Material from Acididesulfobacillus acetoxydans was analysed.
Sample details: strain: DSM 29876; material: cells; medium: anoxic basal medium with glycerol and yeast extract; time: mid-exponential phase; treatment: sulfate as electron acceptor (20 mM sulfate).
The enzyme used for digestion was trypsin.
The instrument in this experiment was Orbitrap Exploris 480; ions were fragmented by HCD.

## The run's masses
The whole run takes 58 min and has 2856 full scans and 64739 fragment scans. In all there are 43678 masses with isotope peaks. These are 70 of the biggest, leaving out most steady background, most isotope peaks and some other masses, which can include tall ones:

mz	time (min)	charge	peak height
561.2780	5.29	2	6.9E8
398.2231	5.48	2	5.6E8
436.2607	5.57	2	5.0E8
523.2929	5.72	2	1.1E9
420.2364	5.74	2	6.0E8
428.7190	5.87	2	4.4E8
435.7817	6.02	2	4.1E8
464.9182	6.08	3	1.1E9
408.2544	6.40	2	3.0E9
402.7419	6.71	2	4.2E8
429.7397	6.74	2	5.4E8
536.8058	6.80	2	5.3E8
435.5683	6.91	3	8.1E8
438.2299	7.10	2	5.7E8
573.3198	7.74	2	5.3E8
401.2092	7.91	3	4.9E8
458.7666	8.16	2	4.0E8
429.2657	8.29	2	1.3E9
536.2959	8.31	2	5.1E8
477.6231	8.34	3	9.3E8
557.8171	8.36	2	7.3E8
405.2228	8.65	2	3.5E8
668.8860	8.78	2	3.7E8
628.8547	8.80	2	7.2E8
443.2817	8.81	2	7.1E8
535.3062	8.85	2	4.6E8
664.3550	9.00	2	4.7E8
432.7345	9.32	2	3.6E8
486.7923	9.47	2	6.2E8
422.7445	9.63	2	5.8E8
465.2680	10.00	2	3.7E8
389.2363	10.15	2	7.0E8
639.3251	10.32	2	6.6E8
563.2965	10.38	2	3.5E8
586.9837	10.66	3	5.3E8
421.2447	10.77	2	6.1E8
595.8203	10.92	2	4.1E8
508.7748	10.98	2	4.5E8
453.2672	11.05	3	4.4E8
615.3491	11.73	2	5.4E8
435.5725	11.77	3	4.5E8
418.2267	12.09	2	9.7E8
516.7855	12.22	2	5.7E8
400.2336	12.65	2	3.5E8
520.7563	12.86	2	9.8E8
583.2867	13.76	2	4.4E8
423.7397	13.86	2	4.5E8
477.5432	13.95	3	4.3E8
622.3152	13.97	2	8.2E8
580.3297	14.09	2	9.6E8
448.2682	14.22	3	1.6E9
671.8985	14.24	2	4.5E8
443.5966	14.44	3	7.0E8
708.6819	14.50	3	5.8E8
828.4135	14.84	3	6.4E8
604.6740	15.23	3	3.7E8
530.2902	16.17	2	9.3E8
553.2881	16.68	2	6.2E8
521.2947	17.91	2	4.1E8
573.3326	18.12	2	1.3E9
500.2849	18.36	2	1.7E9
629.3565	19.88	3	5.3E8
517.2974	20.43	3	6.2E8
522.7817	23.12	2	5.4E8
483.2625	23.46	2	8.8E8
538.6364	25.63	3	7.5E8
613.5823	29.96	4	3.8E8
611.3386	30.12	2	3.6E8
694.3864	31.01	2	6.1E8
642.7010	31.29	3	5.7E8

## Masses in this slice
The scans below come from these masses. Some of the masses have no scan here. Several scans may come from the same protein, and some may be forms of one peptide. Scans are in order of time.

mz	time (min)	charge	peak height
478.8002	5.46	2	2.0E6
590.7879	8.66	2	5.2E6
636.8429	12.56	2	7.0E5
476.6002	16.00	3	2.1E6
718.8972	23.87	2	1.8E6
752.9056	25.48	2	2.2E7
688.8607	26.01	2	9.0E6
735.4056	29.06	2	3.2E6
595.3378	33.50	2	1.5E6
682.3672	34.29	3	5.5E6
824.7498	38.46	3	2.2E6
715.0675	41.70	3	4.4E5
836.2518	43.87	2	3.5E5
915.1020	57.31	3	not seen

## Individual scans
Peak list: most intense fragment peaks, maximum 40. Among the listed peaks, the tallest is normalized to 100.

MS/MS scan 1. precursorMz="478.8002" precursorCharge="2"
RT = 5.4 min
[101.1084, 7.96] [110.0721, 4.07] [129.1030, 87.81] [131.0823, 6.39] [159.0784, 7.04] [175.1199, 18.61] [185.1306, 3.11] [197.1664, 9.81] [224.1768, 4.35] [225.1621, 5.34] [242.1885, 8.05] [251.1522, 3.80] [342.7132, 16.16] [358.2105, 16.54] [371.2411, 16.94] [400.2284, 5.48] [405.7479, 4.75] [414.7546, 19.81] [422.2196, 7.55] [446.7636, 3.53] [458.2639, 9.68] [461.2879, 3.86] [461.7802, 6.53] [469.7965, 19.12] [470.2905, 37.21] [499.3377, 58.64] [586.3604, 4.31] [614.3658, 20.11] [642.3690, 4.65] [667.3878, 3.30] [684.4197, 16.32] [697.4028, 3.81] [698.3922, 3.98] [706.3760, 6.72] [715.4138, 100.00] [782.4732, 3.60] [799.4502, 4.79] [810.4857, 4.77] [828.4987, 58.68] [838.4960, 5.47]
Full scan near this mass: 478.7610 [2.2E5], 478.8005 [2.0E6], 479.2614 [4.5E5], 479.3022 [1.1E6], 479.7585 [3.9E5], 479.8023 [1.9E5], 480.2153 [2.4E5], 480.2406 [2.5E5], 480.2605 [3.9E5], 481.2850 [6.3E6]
Candidates, best first: {"KLTDKPVR": "high"}
Peak identities: a(1) at 101.1084, y(1) at 175.1199, b(2)-18 at 224.1768, b(2)-17 at 225.1621, b(2) at 242.1885, y(6)^2 at 358.2105, y(3) at 371.2411, y(7)-18^2 at 405.7479, y(7)^2 at 414.7546, b(4) at 458.2639, precursor-18^2 at 469.7965, precursor-17^2 at 470.2905, y(4) at 499.3377, b(5) at 586.3604, y(5) at 614.3658, y(6)-18 at 697.4028, y(6)-17 at 698.3922, y(6) at 715.4138, y(7)-18 at 810.4857, y(7) at 828.4987

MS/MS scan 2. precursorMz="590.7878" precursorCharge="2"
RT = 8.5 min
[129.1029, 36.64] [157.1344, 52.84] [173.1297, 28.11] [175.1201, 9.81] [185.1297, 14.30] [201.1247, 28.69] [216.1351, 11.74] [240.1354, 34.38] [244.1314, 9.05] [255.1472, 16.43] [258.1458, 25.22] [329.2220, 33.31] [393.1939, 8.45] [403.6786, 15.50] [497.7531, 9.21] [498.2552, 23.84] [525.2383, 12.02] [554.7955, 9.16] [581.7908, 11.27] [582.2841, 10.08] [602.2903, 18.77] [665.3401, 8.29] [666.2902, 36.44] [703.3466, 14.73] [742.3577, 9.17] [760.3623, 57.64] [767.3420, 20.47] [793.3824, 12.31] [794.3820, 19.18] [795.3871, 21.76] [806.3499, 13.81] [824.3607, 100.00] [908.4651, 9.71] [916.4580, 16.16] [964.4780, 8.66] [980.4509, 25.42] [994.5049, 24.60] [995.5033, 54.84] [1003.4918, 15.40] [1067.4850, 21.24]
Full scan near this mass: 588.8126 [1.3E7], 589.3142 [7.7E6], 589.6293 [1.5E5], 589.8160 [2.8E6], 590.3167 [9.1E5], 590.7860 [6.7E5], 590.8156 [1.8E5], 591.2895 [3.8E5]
Candidates, best first: {"ISGVGTGTDAM[+15.9949]R": "high"}
Peak identities: a(2) at 173.1297, y(1) at 175.1201, b(2) at 201.1247, b(3)-18 at 240.1354, internal SGV at 244.1314, b(3) at 258.1458, y(3) at 393.1939, y(8)-18^2 at 403.6786, y(11)-18^2 at 525.2383, y(6)-64 at 602.2903, y(6) at 666.2902, y(8)-64 at 760.3623, y(7) at 767.3420, y(8)-18 at 806.3499, y(8) at 824.3607, y(10)-64 at 916.4580, y(10) at 980.4509, y(11)-64 at 1003.4918, y(11) at 1067.4850

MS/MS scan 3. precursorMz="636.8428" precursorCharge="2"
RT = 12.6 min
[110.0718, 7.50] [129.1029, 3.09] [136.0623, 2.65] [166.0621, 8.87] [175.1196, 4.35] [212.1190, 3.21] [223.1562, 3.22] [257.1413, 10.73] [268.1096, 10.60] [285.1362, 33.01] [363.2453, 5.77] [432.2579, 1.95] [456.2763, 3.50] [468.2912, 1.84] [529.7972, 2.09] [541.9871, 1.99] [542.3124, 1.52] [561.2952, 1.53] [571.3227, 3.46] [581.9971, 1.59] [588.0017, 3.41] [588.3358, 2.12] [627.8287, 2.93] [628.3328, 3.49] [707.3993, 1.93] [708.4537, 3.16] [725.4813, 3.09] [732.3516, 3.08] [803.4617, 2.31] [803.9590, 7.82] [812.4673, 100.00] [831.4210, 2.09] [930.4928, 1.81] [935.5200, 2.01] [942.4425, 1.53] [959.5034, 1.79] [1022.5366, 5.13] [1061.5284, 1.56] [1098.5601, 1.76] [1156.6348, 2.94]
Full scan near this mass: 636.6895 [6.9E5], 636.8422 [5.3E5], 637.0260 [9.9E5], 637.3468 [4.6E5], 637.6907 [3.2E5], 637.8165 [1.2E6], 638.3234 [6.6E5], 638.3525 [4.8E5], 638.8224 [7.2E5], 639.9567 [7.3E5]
Candidates, best first: {"HISVYPSGTGVR": "low"}
Peak identities: H immonium at 110.0718, y(1) at 175.1196, a(2) at 223.1562, y(4) at 432.2579, precursor-18^2 at 627.8287, precursor-17^2 at 628.3328, y(10) at 1022.5366, b(11) at 1098.5601

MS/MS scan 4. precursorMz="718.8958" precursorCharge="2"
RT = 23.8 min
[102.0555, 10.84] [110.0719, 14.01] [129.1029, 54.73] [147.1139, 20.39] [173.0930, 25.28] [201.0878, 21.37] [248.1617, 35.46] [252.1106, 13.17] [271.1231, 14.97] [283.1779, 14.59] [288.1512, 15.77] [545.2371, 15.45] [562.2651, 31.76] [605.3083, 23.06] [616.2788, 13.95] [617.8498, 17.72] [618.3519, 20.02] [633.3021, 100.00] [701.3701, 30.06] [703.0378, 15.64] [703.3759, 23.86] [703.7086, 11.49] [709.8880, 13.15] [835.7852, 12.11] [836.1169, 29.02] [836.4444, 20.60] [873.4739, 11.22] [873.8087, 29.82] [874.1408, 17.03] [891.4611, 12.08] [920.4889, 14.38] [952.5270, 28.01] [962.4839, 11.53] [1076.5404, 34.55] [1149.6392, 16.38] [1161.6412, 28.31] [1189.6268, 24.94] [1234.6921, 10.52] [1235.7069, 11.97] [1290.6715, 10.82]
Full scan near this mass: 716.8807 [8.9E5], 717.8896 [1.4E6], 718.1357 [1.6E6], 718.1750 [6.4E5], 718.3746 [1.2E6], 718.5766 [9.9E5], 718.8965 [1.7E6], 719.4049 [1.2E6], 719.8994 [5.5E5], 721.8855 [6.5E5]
Candidates, best first: {"MRPVYMIAGGITK": "high"}
Peak identities: y(1)-18 at 129.1029, y(1) at 147.1139, y(2) at 248.1617, b(2)-17 at 271.1231, b(2) at 288.1512, precursor-18^2 at 709.8880, b(7) at 891.4611, b(10) at 1076.5404, y(11) at 1149.6392, b(11) at 1189.6268, b(12) at 1290.6715

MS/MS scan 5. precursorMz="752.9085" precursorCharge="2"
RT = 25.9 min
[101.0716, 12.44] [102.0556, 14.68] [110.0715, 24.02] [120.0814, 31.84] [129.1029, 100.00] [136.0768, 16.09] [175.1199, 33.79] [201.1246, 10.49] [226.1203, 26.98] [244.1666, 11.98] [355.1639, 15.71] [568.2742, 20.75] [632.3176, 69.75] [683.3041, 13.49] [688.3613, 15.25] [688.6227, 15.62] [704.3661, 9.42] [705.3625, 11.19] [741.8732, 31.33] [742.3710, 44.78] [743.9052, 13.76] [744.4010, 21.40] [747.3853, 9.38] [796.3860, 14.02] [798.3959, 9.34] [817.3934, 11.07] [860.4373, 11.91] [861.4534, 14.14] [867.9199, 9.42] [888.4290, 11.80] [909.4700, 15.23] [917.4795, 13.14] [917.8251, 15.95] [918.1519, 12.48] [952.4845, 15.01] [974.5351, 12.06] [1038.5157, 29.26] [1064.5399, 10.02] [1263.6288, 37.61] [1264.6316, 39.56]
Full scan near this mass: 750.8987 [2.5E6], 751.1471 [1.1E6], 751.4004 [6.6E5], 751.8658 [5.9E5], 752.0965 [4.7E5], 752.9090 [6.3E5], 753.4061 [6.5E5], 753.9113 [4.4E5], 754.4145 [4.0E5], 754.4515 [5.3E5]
Candidates, best first: {"KLPQELIDTYER": "high"}
Peak identities: Q immonium at 101.0716, E immonium at 102.0556, Y immonium at 136.0768, y(1) at 175.1199, internal PQE at 355.1639, y(4) at 568.2742, y(10)^2 at 632.3176, y(5) at 683.3041, precursor-18^2 at 743.9052, precursor-17^2 at 744.4010, y(6) at 796.3860, y(7) at 909.4700, y(8) at 1038.5157, y(10) at 1263.6288, y(10) iso1 at 1264.6316

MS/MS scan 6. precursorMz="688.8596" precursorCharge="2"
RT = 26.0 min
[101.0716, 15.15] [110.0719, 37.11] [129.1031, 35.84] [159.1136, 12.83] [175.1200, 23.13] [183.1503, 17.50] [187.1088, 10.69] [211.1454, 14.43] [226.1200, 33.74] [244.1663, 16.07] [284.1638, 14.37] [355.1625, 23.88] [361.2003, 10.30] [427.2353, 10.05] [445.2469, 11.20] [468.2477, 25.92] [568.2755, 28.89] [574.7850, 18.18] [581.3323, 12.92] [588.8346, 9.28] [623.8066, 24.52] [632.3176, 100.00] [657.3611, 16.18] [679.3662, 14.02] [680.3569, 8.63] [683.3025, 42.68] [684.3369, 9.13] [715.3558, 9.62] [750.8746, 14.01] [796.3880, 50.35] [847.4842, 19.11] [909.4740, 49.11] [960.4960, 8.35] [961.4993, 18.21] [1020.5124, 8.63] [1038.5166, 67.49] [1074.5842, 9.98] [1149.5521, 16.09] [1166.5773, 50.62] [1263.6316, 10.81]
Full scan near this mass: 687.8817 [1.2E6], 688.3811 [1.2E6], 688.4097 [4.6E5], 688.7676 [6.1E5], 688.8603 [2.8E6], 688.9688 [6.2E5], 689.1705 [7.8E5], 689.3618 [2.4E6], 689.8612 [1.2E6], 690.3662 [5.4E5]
Compared with scan 5, the neutral mass is about 128.10 Da lighter. Shared peaks include that scan's y(1), y(4), y(5), y(6), y(7), y(8), y(10) and y(10)^2.
Candidates, best first: {"LPQELIDTYER": "high"}
Peak identities: Q immonium at 101.0716, y(1) at 175.1200, a(2) at 183.1503, b(2) at 211.1454, internal PQ at 226.1200, internal PQE at 355.1625, b(4) at 468.2477, y(4) at 568.2755, y(9)-18^2 at 574.7850, b(5) at 581.3323, y(10)-17^2 at 623.8066, y(10)^2 at 632.3176, y(5) at 683.3025, y(6) at 796.3880, y(7) at 909.4740, y(8)-18 at 1020.5124, y(8) at 1038.5166, y(9)-17 at 1149.5521, y(9) at 1166.5773, y(10) at 1263.6316

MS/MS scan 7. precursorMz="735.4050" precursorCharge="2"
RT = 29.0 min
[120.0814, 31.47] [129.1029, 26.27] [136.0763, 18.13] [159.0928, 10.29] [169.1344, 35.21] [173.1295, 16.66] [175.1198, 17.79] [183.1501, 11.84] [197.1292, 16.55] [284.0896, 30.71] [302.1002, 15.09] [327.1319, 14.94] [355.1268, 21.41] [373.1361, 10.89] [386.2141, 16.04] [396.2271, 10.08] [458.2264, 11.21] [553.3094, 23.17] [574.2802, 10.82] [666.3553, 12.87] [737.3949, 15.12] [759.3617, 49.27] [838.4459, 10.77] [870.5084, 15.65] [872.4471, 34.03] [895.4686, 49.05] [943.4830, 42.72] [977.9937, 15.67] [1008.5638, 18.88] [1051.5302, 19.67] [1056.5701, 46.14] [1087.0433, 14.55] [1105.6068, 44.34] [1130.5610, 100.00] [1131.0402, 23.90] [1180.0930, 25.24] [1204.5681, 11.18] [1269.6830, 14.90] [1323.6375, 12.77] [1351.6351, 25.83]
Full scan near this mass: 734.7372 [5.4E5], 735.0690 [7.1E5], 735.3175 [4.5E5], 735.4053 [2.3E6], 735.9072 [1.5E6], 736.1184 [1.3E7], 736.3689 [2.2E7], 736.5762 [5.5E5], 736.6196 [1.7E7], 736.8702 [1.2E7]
Candidates, best first: {"SLGGVLALGQGMPNR": "high"}
Peak identities: a(2) at 173.1295, y(1) at 175.1198, y(3) at 386.2141, b(5)-18 at 396.2271, y(5) at 574.2802, y(7) at 759.3617, y(8) at 872.4471, y(9) at 943.4830, y(10) at 1056.5701, y(13) at 1269.6830
Apparently also in the isolation window: EGDALPVSAFSGREDGTFPLGTAAYEKR [z=4] - b(3) at 302.1002, b(4) at 373.1361, y(6) at 737.3949, y(7) at 838.4459, y(8) at 895.4686, y(10) at 1105.6068

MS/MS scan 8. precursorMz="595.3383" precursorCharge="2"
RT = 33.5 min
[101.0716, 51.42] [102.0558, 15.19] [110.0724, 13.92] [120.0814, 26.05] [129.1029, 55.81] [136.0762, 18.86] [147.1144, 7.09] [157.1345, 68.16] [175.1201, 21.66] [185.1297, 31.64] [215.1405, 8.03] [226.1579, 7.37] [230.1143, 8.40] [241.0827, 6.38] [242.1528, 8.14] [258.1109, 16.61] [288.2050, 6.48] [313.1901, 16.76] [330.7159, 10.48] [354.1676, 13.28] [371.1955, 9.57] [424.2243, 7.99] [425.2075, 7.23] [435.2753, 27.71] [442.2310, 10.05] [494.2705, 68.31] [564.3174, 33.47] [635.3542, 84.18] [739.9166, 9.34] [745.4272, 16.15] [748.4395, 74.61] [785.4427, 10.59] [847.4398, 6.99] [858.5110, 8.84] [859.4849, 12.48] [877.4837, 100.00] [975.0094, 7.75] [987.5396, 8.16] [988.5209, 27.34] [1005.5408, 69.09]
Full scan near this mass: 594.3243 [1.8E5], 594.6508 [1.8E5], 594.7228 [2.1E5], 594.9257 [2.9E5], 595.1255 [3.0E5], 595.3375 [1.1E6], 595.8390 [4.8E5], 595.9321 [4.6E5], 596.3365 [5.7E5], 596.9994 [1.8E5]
Candidates, best first: {"ALQELAEFIR": "high"}
Peak identities: Q immonium at 101.0716, E immonium at 102.0558, F immonium at 120.0814, a(2) at 157.1345, y(1) at 175.1201, b(2) at 185.1297, internal QE-28 at 230.1143, internal LQ at 242.1528, internal QE at 258.1109, y(2) at 288.2050, b(3) at 313.1901, internal LQE at 371.1955, b(4)-18 at 424.2243, b(4)-17 at 425.2075, y(3) at 435.2753, b(4) at 442.2310, y(8)-18^2 at 494.2705, y(4) at 564.3174, y(5) at 635.3542, y(6) at 748.4395, y(7) at 877.4837, y(8)-18 at 987.5396, y(8)-17 at 988.5209, y(8) at 1005.5408

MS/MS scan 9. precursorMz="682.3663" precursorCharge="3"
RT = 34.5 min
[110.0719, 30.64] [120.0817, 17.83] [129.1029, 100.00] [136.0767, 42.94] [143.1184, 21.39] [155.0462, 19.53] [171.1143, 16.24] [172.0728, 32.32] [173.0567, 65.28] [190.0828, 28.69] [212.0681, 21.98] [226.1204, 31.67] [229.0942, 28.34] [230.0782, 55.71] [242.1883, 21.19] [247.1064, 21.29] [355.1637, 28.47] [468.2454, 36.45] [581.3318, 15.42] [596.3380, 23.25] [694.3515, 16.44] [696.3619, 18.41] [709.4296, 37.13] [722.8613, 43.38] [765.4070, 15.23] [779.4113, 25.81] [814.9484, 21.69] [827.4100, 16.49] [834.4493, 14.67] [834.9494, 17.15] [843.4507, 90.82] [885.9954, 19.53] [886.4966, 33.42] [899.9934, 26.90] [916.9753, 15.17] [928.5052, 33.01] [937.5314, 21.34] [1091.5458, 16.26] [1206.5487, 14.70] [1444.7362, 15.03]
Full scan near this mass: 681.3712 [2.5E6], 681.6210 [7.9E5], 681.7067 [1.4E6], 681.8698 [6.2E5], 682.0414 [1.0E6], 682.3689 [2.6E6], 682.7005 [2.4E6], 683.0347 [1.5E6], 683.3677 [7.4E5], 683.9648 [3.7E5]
Candidates, best first: {"KLPQELIDTYERAAGIGNG": "high"}
Peak identities: Y immonium at 136.0767, internal GI-28 at 143.1184, internal GI at 171.1143, y(2)-18 at 172.0728, y(2)-17 at 173.0567, y(2) at 190.0828, internal PQ at 226.1204, y(3)-18 at 229.0942, y(3)-17 at 230.0782, b(2) at 242.1883, y(3) at 247.1064, internal PQE at 355.1637, internal LPQE at 468.2454, internal PQELI at 581.3318, b(5) at 596.3380, internal PQELID at 696.3619, b(6) at 709.4296, b(13)^2 at 779.4113, b(14)^2 at 814.9484, y(9)-17 at 827.4100, b(15)-18^2 at 834.4493, b(15)-17^2 at 834.9494, b(15)^2 at 843.4507, b(16)^2 at 899.9934, b(17)^2 at 928.5052, b(8) at 937.5314, y(12)-17 at 1206.5487

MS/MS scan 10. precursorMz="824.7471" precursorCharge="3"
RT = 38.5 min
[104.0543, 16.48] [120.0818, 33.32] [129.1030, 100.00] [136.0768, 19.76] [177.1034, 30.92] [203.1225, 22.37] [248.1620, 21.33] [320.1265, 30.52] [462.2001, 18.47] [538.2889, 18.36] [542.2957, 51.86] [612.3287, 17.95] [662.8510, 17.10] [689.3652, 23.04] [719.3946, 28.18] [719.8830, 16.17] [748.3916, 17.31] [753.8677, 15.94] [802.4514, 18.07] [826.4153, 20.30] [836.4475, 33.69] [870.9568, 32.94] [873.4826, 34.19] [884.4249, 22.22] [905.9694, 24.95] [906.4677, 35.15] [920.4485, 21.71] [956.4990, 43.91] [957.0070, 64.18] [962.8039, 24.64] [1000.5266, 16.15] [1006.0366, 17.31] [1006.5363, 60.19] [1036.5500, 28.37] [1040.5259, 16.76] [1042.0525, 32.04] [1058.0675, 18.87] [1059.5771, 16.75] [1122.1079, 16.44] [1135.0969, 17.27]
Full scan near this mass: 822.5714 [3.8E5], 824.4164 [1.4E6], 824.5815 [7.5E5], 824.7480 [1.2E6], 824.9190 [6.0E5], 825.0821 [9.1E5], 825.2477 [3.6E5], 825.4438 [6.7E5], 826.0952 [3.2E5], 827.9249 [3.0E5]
Candidates, best first: {"GFDAAVTAIETAN[+0.9840]LYRSLNTDTK": "very low", "GFDAAVTAIETANLYRSLN[+0.9840]TDTK": "very low"}
Peak identities (top candidate): F immonium at 120.0818, y(1)-18 at 129.1030, Y immonium at 136.0768, a(2) at 177.1034, y(2) at 248.1620, b(3) at 320.1265, b(5) at 462.2001, y(16)^2 at 905.9694, y(16)^2 iso1 at 906.4677, y(17)^2 at 956.4990, y(17)^2 iso1 at 957.0070, y(18)^2 at 1006.0366

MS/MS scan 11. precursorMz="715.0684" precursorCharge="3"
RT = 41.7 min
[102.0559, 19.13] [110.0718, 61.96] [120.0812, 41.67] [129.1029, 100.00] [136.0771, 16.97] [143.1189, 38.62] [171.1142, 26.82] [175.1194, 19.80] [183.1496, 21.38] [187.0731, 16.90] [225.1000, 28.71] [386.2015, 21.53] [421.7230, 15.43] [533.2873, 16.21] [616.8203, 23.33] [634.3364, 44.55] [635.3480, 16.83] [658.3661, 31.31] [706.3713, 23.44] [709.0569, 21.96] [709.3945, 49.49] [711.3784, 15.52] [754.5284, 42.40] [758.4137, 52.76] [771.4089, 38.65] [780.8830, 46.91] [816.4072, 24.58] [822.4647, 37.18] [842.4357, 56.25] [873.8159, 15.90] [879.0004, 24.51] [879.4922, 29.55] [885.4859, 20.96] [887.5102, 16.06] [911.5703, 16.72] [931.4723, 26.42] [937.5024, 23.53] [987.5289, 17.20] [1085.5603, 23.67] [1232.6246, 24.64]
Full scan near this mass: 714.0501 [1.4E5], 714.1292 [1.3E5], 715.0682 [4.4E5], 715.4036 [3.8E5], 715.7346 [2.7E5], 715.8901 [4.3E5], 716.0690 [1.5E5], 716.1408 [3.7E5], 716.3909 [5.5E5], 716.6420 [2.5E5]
Candidates, best first: {"GLTDLKGLIFGSVAHTMLNR": "high"}
Peak identities: H immonium at 110.0718, F immonium at 120.0812, a(2) at 143.1189, b(2) at 171.1142, y(1) at 175.1194, y(6)^2 at 386.2015, y(7)^2 at 421.7230, y(4) at 533.2873, y(11)^2 at 616.8203, y(5) at 634.3364, y(18)^3 at 658.3661, precursor-18^3 at 709.0569, precursor-17^3 at 709.3945, y(14)^2 at 758.4137, y(6) at 771.4089, y(15)^2 at 822.4647, y(7) at 842.4357, y(16)^2 at 879.0004, b(9) at 911.5703, y(10) at 1085.5603, y(11) at 1232.6246

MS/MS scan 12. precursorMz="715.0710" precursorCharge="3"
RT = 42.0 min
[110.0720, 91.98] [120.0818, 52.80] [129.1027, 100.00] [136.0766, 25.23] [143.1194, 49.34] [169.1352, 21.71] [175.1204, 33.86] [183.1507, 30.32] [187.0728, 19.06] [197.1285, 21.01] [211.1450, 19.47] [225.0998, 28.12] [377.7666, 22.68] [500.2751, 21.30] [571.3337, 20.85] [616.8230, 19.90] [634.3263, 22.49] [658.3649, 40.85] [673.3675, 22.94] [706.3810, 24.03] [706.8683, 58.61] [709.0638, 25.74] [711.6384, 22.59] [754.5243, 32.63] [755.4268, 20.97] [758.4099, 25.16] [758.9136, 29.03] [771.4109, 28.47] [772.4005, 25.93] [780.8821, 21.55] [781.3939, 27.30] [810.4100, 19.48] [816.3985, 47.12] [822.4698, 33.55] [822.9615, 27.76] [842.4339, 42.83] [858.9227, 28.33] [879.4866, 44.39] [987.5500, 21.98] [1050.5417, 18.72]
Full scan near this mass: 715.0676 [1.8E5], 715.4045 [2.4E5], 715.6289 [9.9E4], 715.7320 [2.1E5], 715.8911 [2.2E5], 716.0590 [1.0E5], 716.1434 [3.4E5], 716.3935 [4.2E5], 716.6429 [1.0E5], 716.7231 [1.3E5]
The same precursor as scan 11 and at about the same time. The peaks in common include scan 11's y(1), y(5), y(6), y(7), y(11)^2, y(14)^2, y(15)^2 and y(18)^3.
Candidates, best first: {"GLTDLKGLIFGSVAHTMLNR": "fairly high"}
Peak identities: H immonium at 110.0720, F immonium at 120.0818, a(2) at 143.1194, y(1) at 175.1204, b(5) at 500.2751, y(11)^2 at 616.8230, y(5) at 634.3263, y(18)^3 at 658.3649, y(12)^2 at 673.3675, precursor-18^3 at 709.0638, b(15)^2 at 755.4268, y(14)^2 at 758.4099, y(14)^2 iso1 at 758.9136, y(6) at 771.4109, y(15)^2 at 822.4698, y(7) at 842.4339

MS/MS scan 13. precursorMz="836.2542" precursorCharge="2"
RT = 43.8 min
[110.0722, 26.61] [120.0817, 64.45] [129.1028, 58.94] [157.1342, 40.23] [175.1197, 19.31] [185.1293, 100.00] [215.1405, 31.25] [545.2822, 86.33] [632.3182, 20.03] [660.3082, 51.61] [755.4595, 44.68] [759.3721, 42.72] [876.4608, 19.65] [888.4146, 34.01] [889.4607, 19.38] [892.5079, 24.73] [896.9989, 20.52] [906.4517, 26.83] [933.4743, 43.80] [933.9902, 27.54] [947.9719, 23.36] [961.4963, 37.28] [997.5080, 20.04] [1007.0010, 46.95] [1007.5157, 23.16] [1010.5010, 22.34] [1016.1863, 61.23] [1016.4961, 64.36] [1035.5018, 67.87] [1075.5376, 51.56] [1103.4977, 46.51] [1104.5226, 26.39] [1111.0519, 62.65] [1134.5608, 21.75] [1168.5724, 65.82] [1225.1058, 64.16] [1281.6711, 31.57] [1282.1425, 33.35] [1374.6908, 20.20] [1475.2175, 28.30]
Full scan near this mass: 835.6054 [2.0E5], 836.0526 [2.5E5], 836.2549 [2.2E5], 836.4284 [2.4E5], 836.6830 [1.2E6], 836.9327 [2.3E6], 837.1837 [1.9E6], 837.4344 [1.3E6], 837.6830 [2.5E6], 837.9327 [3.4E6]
Candidates, best first: unknown
A peptide near this m/z would explain some peaks: IAIPSNGELLDAHFGRAQAFTVFEVDGNQAR [z=4] - y(1) at 175.1197, b(2) at 185.1293, y(5) at 545.2822, y(6) at 660.3082, y(7) at 759.3721, y(8) at 888.4146, y(10) at 1134.5608

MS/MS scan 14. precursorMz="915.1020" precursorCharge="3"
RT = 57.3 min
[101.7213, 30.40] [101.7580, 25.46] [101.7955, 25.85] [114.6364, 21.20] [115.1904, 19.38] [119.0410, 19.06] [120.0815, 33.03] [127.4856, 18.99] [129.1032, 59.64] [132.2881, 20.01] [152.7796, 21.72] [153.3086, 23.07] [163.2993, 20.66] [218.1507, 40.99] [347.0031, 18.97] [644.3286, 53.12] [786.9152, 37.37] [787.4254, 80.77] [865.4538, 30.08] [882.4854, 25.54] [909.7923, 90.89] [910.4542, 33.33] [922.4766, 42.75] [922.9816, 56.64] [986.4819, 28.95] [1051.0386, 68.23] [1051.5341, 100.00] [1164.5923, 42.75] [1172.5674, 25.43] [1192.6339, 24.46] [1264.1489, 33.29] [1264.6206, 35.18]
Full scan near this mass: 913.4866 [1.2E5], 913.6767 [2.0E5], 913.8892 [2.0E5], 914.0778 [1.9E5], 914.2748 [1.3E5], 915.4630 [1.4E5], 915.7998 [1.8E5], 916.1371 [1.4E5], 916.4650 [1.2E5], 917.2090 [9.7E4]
Candidates, best first: unidentified

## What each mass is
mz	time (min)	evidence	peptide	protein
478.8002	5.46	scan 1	KLTDKPVR	propanoyl-CoA C-acyltransferase (A0A8S0XVX5)
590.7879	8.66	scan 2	ISGVGTGTDAM[+15.9949]R	propanoyl-CoA C-acyltransferase (A0A8S0XVX5)
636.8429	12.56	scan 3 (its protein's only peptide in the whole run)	HISVYPSGTGVR (uncertain)	HD domain protein (A0A8S0XXI8), if the peptide is right (rests on one peptide)
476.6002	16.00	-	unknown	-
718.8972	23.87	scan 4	MRPVYMIAGGITK	propanoyl-CoA C-acyltransferase (A0A8S0XVX5)
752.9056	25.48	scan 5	KLPQELIDTYER	Universal stress protein (A0A8S0Y263)
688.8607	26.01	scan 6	LPQELIDTYER	Universal stress protein (A0A8S0Y263)
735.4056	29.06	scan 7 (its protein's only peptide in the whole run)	SLGGVLALGQGMPNR	Anti-sigma factor N-terminus (A0A8S0XAD8) (rests on one peptide)
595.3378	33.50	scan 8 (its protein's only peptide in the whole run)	ALQELAEFIR	Heptaprenyl diphosphate synthase component 2 (A0A8S0XBX5) (rests on one peptide)
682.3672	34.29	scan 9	KLPQELIDTYERAAGIGNG	Universal stress protein (A0A8S0Y263)
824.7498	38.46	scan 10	GFDAAVTAIETAN[+0.9840]LYRSLNTDTK (only a guess)	ribH, if the peptide is right
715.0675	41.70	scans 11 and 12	GLTDLKGLIFGSVAHTMLNR	Universal stress protein (A0A8S0Y263)
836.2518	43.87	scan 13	unknown	-
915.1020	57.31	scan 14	unknown	-

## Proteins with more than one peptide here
- Scans 1, 2 and 4: 3 peptides of propanoyl-CoA C-acyltransferase (DEACI_1320, A0A8S0XVX5). These scans cover residues 1-13 and 229-248 of its 418 residues.
- Scans 5, 6, 9, 11 and 12: 4 peptides of Universal stress protein (DEACI_1018, A0A8S0Y263). These scans cover residues 135-154 and 164-182 of its 182 residues.